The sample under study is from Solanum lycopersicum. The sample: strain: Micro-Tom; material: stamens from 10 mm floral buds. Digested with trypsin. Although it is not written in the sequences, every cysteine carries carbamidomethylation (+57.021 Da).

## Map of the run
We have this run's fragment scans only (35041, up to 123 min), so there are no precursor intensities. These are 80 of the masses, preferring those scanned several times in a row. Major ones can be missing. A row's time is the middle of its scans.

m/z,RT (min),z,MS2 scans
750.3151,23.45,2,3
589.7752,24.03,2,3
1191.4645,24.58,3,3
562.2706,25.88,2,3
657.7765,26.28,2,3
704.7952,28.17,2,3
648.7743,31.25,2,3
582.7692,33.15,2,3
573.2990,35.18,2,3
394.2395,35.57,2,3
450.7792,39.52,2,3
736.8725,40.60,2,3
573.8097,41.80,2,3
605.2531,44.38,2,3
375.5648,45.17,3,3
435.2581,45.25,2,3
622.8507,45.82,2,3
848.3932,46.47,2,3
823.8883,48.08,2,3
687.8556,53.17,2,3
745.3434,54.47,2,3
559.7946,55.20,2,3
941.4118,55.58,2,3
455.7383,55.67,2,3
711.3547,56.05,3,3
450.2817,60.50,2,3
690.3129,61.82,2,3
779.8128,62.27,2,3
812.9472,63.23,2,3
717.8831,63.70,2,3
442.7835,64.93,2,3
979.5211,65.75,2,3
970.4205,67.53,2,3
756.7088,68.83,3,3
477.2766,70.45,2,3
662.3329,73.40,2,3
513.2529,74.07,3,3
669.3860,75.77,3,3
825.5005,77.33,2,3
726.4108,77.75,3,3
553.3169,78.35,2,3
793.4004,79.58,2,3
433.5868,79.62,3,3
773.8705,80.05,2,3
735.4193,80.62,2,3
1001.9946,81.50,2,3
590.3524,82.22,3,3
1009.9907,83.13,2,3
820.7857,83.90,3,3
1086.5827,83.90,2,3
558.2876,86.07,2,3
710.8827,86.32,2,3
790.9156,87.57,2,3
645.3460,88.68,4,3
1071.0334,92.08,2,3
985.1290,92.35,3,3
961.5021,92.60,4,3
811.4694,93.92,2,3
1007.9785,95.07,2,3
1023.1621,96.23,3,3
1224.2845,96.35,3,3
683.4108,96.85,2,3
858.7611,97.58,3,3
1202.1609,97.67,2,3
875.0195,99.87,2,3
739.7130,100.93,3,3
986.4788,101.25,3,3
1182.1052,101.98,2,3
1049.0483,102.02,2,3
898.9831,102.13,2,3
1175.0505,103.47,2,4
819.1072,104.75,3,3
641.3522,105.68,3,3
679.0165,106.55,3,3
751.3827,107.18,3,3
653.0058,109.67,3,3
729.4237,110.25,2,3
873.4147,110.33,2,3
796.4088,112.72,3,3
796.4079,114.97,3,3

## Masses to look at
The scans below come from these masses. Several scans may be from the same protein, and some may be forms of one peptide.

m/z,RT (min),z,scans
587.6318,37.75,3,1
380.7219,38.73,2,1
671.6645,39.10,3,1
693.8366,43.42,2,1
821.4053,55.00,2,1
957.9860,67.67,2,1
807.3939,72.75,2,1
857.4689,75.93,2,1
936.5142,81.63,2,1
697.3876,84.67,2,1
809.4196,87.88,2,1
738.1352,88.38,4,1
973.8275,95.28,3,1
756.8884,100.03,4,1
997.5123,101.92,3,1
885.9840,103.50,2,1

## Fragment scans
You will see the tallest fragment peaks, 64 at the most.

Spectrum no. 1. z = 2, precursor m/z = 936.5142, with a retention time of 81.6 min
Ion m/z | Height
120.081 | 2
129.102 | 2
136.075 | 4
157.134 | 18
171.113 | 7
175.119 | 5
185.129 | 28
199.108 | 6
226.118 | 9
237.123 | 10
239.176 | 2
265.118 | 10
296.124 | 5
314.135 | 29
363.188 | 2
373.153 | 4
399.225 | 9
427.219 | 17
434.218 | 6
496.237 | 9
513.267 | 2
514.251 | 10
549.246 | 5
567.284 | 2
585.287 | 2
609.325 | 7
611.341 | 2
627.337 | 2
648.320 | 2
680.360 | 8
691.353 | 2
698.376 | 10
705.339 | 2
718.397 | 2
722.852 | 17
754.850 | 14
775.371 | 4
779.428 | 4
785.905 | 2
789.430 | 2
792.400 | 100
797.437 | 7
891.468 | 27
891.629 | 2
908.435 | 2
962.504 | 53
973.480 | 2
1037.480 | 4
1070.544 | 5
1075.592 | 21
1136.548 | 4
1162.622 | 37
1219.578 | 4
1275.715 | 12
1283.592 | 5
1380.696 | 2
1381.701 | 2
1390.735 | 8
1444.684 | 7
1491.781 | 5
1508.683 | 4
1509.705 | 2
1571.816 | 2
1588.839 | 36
Labelled peaks:
175.119  y1 +R
567.284  y5
792.400  y7 +PQ
891.468  y8 +V
962.504  y9 +A
1075.592  y10 +I
1162.622  y11 +S
1275.715  y12 +L
1390.735  y13 +D
1491.781  y14 +T
1588.839  y15 +P
185.129  b2 +AL
797.437  b8
775.371  y7-17
1571.816  y15-17
779.428  b8-18
157.134  a2
171.113  int. AV
199.108  int. PT
226.118  int. PQ
237.123  int. TY-28
265.118  int. TY
296.124  int. PTD-18
314.135  int. PTD
427.219  int. PTDL
514.251  int. PTDLS
627.337  int. PTDLSI
136.075  immonium Y
Best hit: ALVPTDLSIAVPQGTYAR
Confidence in the match: 0.99
From: Deoxyuridine 5'-triphosphate nucleotidohydrolase (P32518)

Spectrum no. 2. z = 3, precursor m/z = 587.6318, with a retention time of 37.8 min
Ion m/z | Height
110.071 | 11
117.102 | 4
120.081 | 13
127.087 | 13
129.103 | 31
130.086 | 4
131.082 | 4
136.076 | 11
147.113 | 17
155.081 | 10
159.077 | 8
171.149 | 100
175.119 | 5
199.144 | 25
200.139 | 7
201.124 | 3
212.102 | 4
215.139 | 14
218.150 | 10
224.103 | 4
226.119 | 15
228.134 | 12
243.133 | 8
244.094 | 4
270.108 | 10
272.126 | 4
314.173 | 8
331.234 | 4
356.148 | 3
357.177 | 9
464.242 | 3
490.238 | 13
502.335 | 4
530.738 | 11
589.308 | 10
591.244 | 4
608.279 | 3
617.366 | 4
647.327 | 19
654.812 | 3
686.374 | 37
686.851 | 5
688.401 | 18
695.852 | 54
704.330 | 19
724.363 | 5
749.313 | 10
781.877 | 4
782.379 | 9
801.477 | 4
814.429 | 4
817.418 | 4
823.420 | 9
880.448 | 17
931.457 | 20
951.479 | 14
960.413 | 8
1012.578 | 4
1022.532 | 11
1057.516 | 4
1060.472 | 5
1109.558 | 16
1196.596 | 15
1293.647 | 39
Labelled peaks:
147.113  y1 +K
218.150  y2 +A
331.234  y3 +I
686.374  y6 +PEE
880.448  y8 +GH
1022.532  y10 +AA
1109.558  y11 +S
1196.596  y12 +S
1293.647  y13 +P
647.327  y13(2+)
695.852  y14(2+) +P
724.363  y15(2+) +G
781.877  y16(2+) +D
199.144  b2 +VV
314.173  b3 +D
129.103  y1-18
130.086  y1-17
200.139  y2-18
201.124  y2-17
686.851  y14-18(2+)
1057.516  b12-18
171.149  a2
127.087  int. GP-28
131.082  int. SA-28
155.081  int. GP
159.077  int. SA
215.139  int. EI-28
243.133  int. EI
270.108  int. DGP
272.126  int. VDG
356.148  int. PEE
110.071  immonium H
Best hit: VVDGPPSSAAGHPEEIAK
Confidence in the match: 0.99
From: Pyrophosphate--fructose 6-phosphate 1-phosphotransferase subunit beta (PFP-BETA, A0A3Q7F639)

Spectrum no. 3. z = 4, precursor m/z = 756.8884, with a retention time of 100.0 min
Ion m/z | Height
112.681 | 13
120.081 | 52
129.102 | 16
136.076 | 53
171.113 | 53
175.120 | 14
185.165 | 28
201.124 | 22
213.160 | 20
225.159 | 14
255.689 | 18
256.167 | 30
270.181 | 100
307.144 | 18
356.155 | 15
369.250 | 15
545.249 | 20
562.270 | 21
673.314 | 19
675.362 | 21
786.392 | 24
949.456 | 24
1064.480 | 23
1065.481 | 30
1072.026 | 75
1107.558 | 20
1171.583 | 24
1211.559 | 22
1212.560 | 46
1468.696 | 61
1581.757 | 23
Labelled peaks:
307.144  y2 +CK
545.249  y4 +TH
673.314  y5 +Q
786.392  y6 +L
949.456  y7 +Y
1064.480  y8 +D
1211.559  y9 +F
1468.696  y12 +SGI
1581.757  y13 +I
1072.026  y19(2+)
1107.558  y20(2+) +A
1171.583  y21(2+) +Q
171.113  b2 +IG
270.181  b3 +V
369.250  b4 +V
129.102  y1-18
185.165  int. VL-28
201.124  int. LS
213.160  int. VL
256.167  int. GVV
562.270  int. PGGHNV
120.081  immonium F
136.076  immonium Y
1065.481  y8 iso1
Best hit: IGVVLSGGQAPGGHNVISGIFDYLQTHCK
Confidence in the match: 0.99
From: Pyrophosphate--fructose 6-phosphate 1-phosphotransferase subunit beta (PFP-BETA, A0A3Q7F639)

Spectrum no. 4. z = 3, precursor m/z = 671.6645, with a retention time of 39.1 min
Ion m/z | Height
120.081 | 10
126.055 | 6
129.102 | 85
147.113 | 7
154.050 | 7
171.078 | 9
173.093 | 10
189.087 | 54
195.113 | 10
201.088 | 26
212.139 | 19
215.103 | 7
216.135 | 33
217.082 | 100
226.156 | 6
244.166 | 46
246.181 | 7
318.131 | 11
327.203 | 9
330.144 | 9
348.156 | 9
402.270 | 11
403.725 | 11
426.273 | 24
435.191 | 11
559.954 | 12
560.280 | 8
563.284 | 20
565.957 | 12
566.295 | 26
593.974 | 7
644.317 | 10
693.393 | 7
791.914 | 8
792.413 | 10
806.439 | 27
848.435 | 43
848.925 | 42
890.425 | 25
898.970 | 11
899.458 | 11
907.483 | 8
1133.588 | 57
Labelled peaks:
147.113  y1 +K
848.435  y15(2+)
565.957  y15(3+)
898.970  y16(2+) +T
217.082  b2 +DT
318.131  b3 +T
890.425  b16(2+)
129.102  y1-18
216.135  y2-18
215.103  b4-17(2+)
189.087  a2
120.081  immonium F
Best hit: DTTKKAMEELVSSPDFSK
Confidence in the match: 0.30
From: Nuclear envelope integral membrane protein 1 (LOC101248544, A0A3Q7F136), if the peptide is right

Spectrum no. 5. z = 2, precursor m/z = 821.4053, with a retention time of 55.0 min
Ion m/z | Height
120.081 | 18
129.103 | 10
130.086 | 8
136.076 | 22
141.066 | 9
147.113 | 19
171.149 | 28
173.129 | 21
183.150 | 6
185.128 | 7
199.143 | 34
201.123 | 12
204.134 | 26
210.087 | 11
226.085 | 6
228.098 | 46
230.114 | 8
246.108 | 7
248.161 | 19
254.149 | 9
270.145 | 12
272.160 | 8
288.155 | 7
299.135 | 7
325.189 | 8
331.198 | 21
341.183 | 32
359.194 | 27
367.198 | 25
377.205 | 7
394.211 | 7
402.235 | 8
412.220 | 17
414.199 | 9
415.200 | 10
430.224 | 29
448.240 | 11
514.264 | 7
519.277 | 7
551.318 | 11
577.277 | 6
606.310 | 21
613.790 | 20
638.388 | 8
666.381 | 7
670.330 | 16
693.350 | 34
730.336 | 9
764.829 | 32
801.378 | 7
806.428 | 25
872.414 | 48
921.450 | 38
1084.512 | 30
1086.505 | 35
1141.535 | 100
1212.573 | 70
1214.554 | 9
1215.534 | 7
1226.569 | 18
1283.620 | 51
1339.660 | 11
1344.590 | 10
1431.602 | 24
Labelled peaks:
147.113  y1 +K
248.161  y2 +T
377.205  y3 +E
448.240  y4 +A
519.277  y5 +A
606.310  y6 +S
693.350  y7 +S
806.428  y8 +L
921.450  y9 +D
1084.512  y10 +Y
1141.535  y11 +G
1212.573  y12 +A
1283.620  y13 +A
246.108  b3 +ASS
359.194  b4 +L
430.224  b5 +A
129.103  y1-18
130.086  y1-17
141.066  b2-18
228.098  b3-18
341.183  b4-18
412.220  b5-18
331.198  a4
402.235  a5
173.129  int. SL-28
185.128  int. LA
201.123  int. SL
230.114  int. SAA
254.149  int. SLA-18
270.145  int. SSL-18
272.160  int. SLA
288.155  int. SSL
136.076  immonium Y
Best hit: ASSLAAGYDLSSAAETK
Confidence in the match: 0.99
From: Deoxyuridine 5'-triphosphate nucleotidohydrolase (P32518)

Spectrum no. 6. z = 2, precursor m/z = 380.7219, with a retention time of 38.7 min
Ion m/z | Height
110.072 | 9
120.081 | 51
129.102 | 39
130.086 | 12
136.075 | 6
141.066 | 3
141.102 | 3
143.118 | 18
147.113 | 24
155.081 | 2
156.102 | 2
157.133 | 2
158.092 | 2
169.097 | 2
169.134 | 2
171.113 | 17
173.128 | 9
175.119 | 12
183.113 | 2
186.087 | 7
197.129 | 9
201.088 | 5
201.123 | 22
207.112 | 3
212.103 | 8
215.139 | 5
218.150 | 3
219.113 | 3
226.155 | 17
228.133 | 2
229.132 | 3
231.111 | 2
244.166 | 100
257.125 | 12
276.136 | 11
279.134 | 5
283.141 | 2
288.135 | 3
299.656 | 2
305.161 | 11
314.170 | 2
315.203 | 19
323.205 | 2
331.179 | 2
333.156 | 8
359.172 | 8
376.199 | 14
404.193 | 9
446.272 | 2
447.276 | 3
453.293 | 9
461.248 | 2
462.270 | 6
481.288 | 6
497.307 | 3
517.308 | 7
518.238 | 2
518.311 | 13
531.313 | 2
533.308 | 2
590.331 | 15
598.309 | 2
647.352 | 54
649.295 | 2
Labelled peaks:
147.113  y1 +K
244.166  y2 +P
315.203  y3 +A
462.270  y4 +F
533.308  y5 +A
590.331  y6 +G
647.352  y7 +G
171.113  b2 +LG
228.133  b3 +G
129.102  y1-18
130.086  y1-17
226.155  y2-18
143.118  a2
141.102  int. AP-28
169.097  int. AP
186.087  int. GGA
219.113  int. AF
276.136  int. GAF
333.156  int. GGAF
120.081  immonium F
Best hit: LGGAFAPK
Confidence in the match: 0.90

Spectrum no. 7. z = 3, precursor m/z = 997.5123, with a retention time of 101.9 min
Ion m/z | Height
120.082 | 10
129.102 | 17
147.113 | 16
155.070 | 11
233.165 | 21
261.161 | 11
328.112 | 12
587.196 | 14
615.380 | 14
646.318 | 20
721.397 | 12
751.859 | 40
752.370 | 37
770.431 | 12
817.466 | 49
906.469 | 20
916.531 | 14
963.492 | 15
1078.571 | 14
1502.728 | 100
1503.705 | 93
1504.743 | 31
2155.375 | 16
Labelled peaks:
147.113  y1 +K
615.380  y5
817.466  y7 +AM
916.531  y8 +V
1502.728  y14
751.859  y14(2+)
261.161  b2 +LF
721.397  b6
906.469  b8 +GQ
129.102  y1-18
233.165  a2
328.112  int. PDD
587.196  int. PDDSGD
646.318  int. PSLYGQ
120.082  immonium F
Best hit: LFPSLYGQPSVSLVPDDSGDVAMNQILK
Confidence in the match: 0.90
From: Pyrophosphate--fructose 6-phosphate 1-phosphotransferase subunit beta (PFP-BETA, A0A3Q7F639)

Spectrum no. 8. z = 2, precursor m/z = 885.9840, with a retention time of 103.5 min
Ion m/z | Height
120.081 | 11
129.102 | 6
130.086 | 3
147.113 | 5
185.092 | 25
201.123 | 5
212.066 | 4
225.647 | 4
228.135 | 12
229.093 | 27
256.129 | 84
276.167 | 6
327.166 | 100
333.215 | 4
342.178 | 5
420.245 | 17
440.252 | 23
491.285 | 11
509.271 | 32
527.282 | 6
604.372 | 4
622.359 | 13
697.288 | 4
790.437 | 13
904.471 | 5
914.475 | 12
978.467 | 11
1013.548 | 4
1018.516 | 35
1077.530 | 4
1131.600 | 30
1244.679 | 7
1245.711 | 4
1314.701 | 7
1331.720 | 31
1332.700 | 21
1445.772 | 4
Labelled peaks:
147.113  y1 +K
333.215  y3 +SV
420.245  y4 +S
491.285  y5 +A
604.372  y6 +L
790.437  y8 +GE
904.471  y9 +N
1018.516  y10 +N
1131.600  y11 +L
1244.679  y12 +L
1331.720  y13 +S
185.092  b2 +[Acetyl]-AA
256.129  b3 +A
327.166  b4 +A
440.252  b5 +L
527.282  b6 +S
129.102  y1-18
130.086  y1-17
1314.701  y13-17
509.271  b6-18
622.359  b7-18
228.135  a3
201.123  int. LS
229.093  int. NN
342.178  int. LNN
Best hit: [Acetyl]-AAAALSLLNNGELASSVK
Confidence in the match: 0.99
From: Pyrophosphate--fructose 6-phosphate 1-phosphotransferase subunit beta (PFP-BETA, A0A3Q7F639)

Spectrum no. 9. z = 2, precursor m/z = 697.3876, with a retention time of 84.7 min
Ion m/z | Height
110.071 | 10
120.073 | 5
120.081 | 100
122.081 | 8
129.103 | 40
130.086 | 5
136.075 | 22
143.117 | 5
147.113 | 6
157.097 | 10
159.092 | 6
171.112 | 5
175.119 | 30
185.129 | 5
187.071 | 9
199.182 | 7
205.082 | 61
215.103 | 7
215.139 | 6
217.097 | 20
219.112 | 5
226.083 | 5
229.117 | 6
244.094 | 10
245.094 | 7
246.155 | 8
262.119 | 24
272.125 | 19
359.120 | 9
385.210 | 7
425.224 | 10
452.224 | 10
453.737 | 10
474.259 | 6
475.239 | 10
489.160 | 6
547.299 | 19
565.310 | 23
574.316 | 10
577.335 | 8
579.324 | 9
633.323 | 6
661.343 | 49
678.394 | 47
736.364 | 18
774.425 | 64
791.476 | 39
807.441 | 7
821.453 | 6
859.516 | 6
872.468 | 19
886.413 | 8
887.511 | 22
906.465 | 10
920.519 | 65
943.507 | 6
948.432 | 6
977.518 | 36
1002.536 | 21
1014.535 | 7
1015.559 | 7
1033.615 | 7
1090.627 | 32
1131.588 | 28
Labelled peaks:
205.082  y2 +DA
474.259  y5 +LGV
452.224  b4
565.310  b5 +L
678.394  b6 +L
791.476  b7 +L
920.519  b8 +E
1033.615  b9 +L
1090.627  b10 +G
187.071  y2-18
547.299  b5-18
272.125  int. GVD
385.210  int. LGVD
110.071  immonium H
Best hit: VNHTLLLELGVDA
Confidence in the match: 0.99
From: Pyrophosphate--fructose 6-phosphate 1-phosphotransferase subunit beta (PFP-BETA, A0A3Q7F639)
Probable second peptide in the scan: FNEDILSVWNR (2+), giving y1 175.119, b2 262.119, y3 475.239, y5 661.343, y6 774.425, y7 887.511, y8 1002.536, y9 1131.588

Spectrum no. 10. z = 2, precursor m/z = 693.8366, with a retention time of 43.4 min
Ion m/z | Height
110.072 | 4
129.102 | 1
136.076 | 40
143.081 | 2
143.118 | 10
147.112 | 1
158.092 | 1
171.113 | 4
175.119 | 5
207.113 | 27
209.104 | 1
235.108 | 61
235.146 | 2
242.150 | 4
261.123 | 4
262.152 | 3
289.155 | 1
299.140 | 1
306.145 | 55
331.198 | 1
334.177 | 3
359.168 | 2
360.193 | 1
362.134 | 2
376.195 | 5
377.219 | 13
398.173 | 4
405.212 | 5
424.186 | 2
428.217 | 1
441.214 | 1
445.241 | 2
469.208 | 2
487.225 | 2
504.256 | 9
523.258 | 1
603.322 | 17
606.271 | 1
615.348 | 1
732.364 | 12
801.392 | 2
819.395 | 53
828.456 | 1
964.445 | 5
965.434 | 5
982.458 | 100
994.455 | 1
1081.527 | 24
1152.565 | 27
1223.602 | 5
Labelled peaks:
175.119  y1 +R
262.152  y2 +S
376.195  y3 +N
504.256  y4 +Q
603.322  y5 +V
732.364  y6 +E
819.395  y7 +S
982.458  y8 +Y
1081.527  y9 +V
1152.565  y10 +A
1223.602  y11 +A
235.108  b2 +YA
306.145  b3 +A
405.212  b4 +V
158.092  y1-17
359.168  y3-17
487.225  y4-17
801.392  y7-18
964.445  y8-18
965.434  y8-17
994.455  b9-17
207.113  a2
377.219  a4
143.081  int. AA
143.118  int. AV-28
171.113  int. AV
242.150  int. AAV
334.177  int. AVY
136.076  immonium Y
Best hit: YAAVYSEVQNSR
Confidence in the match: 0.99
From: Pyrophosphate--fructose 6-phosphate 1-phosphotransferase subunit beta (PFP-BETA, A0A3Q7F639)
Probable second peptide in the scan: VNGSTVNVGINPSK (2+), giving y1 147.112, y3 331.198, y4 445.241, y6 615.348, y8 828.456

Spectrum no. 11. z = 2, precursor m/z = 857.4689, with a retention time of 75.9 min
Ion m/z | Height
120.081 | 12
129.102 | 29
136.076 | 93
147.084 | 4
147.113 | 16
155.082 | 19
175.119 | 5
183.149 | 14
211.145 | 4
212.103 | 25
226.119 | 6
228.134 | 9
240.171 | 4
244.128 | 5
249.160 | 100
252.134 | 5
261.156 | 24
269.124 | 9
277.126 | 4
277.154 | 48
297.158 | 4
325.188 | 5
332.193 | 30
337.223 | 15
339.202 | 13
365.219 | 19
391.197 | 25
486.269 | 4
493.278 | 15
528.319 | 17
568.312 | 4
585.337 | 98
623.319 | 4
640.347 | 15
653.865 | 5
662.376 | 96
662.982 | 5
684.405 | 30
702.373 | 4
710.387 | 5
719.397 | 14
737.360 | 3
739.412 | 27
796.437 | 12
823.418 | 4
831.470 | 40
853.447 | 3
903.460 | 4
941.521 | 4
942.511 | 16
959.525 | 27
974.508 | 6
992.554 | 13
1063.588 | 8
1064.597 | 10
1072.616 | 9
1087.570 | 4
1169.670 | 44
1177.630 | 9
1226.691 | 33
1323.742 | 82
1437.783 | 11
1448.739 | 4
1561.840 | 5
Labelled peaks:
147.113  y1 +K
261.156  y2 +N
332.193  y3 +A
528.319  y5 +PV
585.337  y6 +G
684.405  y7 +V
831.470  y8 +F
959.525  y9 +Q
1072.616  y10 +I
1169.670  y11 +P
1226.691  y12 +G
1323.742  y13 +P
662.376  y13(2+)
1437.783  y14 +N
719.397  y14(2+)
277.154  b2 +YI
391.197  b3 +N
129.102  y1-18
244.128  y2-17
568.312  y6-17
942.511  y9-17
653.865  y13-17(2+)
249.160  a2
155.082  int. PG
183.149  int. PI-28
211.145  int. PI
212.103  int. NP
228.134  int. IN
252.134  int. PGP
269.124  int. NPG
325.188  int. INP
339.202  int. PIQ
365.219  int. PGPI
486.269  int. PIQF
493.278  int. PGPIQ
640.347  int. PGPIQF
120.081  immonium F
136.076  immonium Y
Best hit: YINPGPIQFVGPVANK
Confidence in the match: 0.99
From: Pyrophosphate--fructose 6-phosphate 1-phosphotransferase subunit beta (PFP-BETA, A0A3Q7F639)

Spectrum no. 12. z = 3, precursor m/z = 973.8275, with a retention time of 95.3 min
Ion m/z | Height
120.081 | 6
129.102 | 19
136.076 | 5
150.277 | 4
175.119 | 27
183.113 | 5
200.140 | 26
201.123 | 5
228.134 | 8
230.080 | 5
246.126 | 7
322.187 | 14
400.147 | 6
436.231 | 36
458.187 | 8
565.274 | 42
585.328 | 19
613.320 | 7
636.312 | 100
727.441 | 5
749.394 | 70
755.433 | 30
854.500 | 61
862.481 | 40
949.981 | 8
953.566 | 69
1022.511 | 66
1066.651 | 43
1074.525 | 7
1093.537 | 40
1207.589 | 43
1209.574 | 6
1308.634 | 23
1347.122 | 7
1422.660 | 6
Labelled peaks:
175.119  y1 +R
322.187  y2 +F
436.231  y3 +N
565.274  y4 +E
636.312  y5 +A
749.394  y6 +L
862.481  y7 +L
1022.511  y8 +C
1093.537  y9 +A
1207.589  y10 +N
1308.634  y11 +T
585.328  b5
755.433  b7 +GL
854.500  b8 +V
953.566  b9 +V
1066.651  b10 +I
228.134  int. IGG
120.081  immonium F
Best hit: KLDLDGLVVIGGDDSNTNACLLAENFR
Confidence in the match: 0.90
From: Pyrophosphate--fructose 6-phosphate 1-phosphotransferase subunit beta (PFP-BETA, A0A3Q7F639)

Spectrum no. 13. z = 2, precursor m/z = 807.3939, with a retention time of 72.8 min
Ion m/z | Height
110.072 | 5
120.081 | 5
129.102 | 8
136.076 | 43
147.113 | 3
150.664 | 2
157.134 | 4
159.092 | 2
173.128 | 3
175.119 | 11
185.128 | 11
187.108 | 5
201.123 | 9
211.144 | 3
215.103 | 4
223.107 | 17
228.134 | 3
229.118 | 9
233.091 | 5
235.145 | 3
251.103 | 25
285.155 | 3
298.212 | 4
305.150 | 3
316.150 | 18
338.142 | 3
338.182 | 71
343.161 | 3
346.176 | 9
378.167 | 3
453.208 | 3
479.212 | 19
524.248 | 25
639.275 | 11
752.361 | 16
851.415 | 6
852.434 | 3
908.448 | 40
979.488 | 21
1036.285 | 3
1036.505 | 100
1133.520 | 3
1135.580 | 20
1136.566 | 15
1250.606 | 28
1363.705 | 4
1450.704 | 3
Labelled peaks:
175.119  y1 +R
338.182  y2 +Y
453.208  y3 +D
524.248  y4 +A
639.275  y5 +D
752.361  y6 +I
851.415  y7 +V
908.448  y8 +G
979.488  y9 +A
1036.505  y10 +G
1135.580  y11 +V
1250.606  y12 +D
1363.705  y13 +I
1450.704  y14 +S
251.103  b2 +YS
479.212  b4 +ID
233.091  b2-18
346.176  b3-18
223.107  a2
173.128  int. SI-28
187.108  int. DV-28
201.123  int. SI
215.103  int. DV
228.134  int. VGA
229.118  int. ID
285.155  int. VGAG
316.150  int. SID
343.161  int. DVGA
136.076  immonium Y
Best hit: YSIDVGAGVIDADYR
Confidence in the match: 0.99
From: Deoxyuridine 5'-triphosphate nucleotidohydrolase (P32518)

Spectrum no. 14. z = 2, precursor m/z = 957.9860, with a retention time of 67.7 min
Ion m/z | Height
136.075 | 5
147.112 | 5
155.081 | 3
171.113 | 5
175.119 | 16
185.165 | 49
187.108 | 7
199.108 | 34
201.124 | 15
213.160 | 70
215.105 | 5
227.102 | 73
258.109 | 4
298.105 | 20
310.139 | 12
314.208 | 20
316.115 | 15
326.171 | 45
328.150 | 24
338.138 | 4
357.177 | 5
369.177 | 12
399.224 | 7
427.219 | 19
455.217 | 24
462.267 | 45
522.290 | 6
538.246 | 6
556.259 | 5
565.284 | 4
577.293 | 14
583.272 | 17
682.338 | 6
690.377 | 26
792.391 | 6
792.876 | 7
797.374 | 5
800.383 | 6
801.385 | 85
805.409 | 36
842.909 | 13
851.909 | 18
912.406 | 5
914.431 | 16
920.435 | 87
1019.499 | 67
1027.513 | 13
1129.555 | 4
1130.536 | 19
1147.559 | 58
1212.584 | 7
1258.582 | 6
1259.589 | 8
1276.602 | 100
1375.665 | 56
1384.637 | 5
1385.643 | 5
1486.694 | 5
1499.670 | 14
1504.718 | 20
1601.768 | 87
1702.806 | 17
Labelled peaks:
175.119  y1 +R
462.267  y4 +STV
577.293  y5 +D
690.377  y6 +L
805.409  y7 +D
920.435  y8 +D
1019.499  y9 +V
1147.559  y10 +Q
1276.602  y11 +E
1375.665  y12 +V
1504.718  y13 +E
1601.768  y14 +P
801.385  y14(2+)
1702.806  y15 +T
851.909  y15(2+)
213.160  b2 +IV
314.208  b3 +T
1129.555  y10-18
1130.536  y10-17
565.284  y10-18(2+)
1258.582  y11-18
1259.589  y11-17
1486.694  y13-18
792.391  y14-18(2+)
792.876  y14-17(2+)
842.909  y15-18(2+)
522.290  b5-18
185.165  a2
171.113  int. TP-28
187.108  int. VD-28
199.108  int. TP
201.124  int. VT
215.105  int. VD
227.102  int. PE
258.109  int. EQ
310.139  int. TPE-18
326.171  int. PEV
328.150  int. TPE
357.177  int. VEQ
427.219  int. VTPE
455.217  int. PEVE
583.272  int. PEVEQ
682.338  int. PEVEQV
Best hit: IVTPEVEQVDDLDSTVR
Confidence in the match: 0.99
From: Deoxyuridine 5'-triphosphate nucleotidohydrolase (P32518)
Probable second peptide in the scan: EADVDGDGQINYDEFVK (2+), giving y1 147.112, b3 316.115, y6 800.383, y7 914.431, y8 1027.513, y10 1212.584, y12 1384.637, y13 1499.670

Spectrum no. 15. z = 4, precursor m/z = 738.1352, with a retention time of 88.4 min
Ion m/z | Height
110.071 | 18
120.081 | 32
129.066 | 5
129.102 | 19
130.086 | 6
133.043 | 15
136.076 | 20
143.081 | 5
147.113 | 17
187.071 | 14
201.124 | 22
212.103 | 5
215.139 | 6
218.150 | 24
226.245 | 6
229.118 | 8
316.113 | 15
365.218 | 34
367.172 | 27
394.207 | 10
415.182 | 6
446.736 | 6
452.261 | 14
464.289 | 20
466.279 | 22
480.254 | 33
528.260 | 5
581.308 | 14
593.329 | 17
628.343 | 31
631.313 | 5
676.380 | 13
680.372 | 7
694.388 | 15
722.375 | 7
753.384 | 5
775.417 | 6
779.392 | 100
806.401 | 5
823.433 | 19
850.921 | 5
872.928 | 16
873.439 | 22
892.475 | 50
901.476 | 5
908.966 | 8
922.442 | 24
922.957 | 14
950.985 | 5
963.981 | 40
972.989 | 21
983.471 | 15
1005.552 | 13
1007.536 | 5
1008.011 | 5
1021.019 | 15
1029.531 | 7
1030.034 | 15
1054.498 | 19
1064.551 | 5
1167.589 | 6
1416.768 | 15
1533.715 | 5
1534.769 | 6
Labelled peaks:
147.113  y1 +K
218.150  y2 +A
365.218  y3 +F
464.289  y4 +V
593.329  y5 +E
722.375  y6 +E
779.392  y7 +G
892.475  y8 +I
446.736  y8(2+)
1005.552  y9 +L
1416.768  y13
143.081  b2 +AA
367.172  b4 +SH
480.254  b5 +I
581.308  b6 +T
694.388  b7 +L
823.433  b8 +E
983.471  b9 +C
1054.498  b10 +A
1167.589  b11 +L
872.928  b16(2+)
922.442  b17(2+) +V
972.989  b18(2+) +T
1029.531  b19(2+) +L
129.102  y1-18
130.086  y1-17
201.124  y2-17
212.103  b3-18
676.380  b7-18
963.981  b18-18(2+)
1021.019  b19-17(2+)
452.261  a5
187.071  int. GE
215.139  int. IT
229.118  int. EV
316.113  int. GEE
415.182  int. GEEV
110.071  immonium H
120.081  immonium F
133.043  immonium C(cam)
1030.034  b19(2+) iso1
Best hit: AASHITLECALQTHPNVTLIGEEVFAK
Confidence in the match: 0.99
From: Pyrophosphate--fructose 6-phosphate 1-phosphotransferase subunit beta (PFP-BETA, A0A3Q7F639)

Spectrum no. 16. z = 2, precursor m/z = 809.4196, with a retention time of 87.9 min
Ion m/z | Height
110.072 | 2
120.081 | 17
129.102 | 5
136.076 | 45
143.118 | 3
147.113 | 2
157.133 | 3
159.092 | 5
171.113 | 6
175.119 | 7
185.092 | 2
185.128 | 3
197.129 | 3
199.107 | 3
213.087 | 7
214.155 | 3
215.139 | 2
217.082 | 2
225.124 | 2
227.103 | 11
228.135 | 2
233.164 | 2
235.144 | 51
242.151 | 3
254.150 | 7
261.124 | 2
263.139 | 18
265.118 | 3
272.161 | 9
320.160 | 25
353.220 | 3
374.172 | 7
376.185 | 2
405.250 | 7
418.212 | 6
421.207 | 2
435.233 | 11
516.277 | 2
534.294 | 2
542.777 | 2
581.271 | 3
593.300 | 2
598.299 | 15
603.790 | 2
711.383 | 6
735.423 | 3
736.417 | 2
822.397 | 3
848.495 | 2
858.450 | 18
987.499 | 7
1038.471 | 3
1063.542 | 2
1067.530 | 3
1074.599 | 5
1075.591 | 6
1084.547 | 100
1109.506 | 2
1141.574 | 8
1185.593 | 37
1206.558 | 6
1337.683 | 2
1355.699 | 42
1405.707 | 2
Labelled peaks:
175.119  y1 +R
435.233  y3 +PY
598.299  y4 +Y
711.383  y5 +I
858.450  y6 +F
987.499  y7 +E
1084.547  y8 +P
542.777  y8(2+)
1185.593  y9 +T
593.300  y9(2+)
1355.699  y11 +GL
263.139  b2 +YV
320.160  b3 +G
534.294  b5 +LT
418.212  y3-17
581.271  y4-17
1337.683  y11-18
516.277  b5-18
235.144  a2
143.118  int. GL-28
171.113  int. GL
197.129  int. LT-18
199.107  int. TP
215.139  int. LT
227.103  int. PE
254.150  int. GLT-18
261.124  int. YP
272.161  int. GLT
374.172  int. PEF
120.081  immonium F
136.076  immonium Y
Best hit: YVGLTPEFIYPYR
Confidence in the match: 0.99
From: Pyrophosphate--fructose 6-phosphate 1-phosphotransferase subunit beta (PFP-BETA, A0A3Q7F639)

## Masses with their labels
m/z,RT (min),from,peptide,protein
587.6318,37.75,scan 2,VVDGPPSSAAGHPEEIAK,PFP-BETA
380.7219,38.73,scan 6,LGGAFAPK,-
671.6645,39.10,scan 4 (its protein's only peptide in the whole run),DTTKKAMEELVSSPDFSK (only a guess),"Nuclear envelope integral membrane protein 1 (A0A3Q7F136), if the peptide is right (rests on one peptide)"
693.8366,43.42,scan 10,YAAVYSEVQNSR,PFP-BETA
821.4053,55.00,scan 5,ASSLAAGYDLSSAAETK,Deoxyuridine 5'-triphosphate nucleotidohydrolase (P32518)
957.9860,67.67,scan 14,IVTPEVEQVDDLDSTVR,Deoxyuridine 5'-triphosphate nucleotidohydrolase (P32518)
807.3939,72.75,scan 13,YSIDVGAGVIDADYR,Deoxyuridine 5'-triphosphate nucleotidohydrolase (P32518)
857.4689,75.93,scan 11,YINPGPIQFVGPVANK,PFP-BETA
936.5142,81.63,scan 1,ALVPTDLSIAVPQGTYAR,Deoxyuridine 5'-triphosphate nucleotidohydrolase (P32518)
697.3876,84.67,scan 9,VNHTLLLELGVDA,PFP-BETA
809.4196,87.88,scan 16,YVGLTPEFIYPYR,PFP-BETA
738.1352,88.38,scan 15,AASHITLECALQTHPNVTLIGEEVFAK,PFP-BETA
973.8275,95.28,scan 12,KLDLDGLVVIGGDDSNTNACLLAENFR,PFP-BETA
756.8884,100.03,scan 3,IGVVLSGGQAPGGHNVISGIFDYLQTHCK,PFP-BETA
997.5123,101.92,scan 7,LFPSLYGQPSVSLVPDDSGDVAMNQILK,PFP-BETA
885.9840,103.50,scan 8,[Acetyl]-AAAALSLLNNGELASSVK,PFP-BETA

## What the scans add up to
- Scans 1, 5, 13 and 14: 4 peptides of Deoxyuridine 5'-triphosphate nucleotidohydrolase (P32518). These scans cover residues 47-63, 70-87, 98-112 and 143-159 of its 169 residues.
- Scans 2, 3, 7, 8, 9, 10, 11, 12, 15 and 16: 10 peptides of Pyrophosphate--fructose 6-phosphate 1-phosphotransferase subunit beta (PFP-BETA, A0A3Q7F639). These scans cover residues 2-19, 26-37, 54-128, 147-159, 189-215, 279-305 and 541-569 of its 569 residues.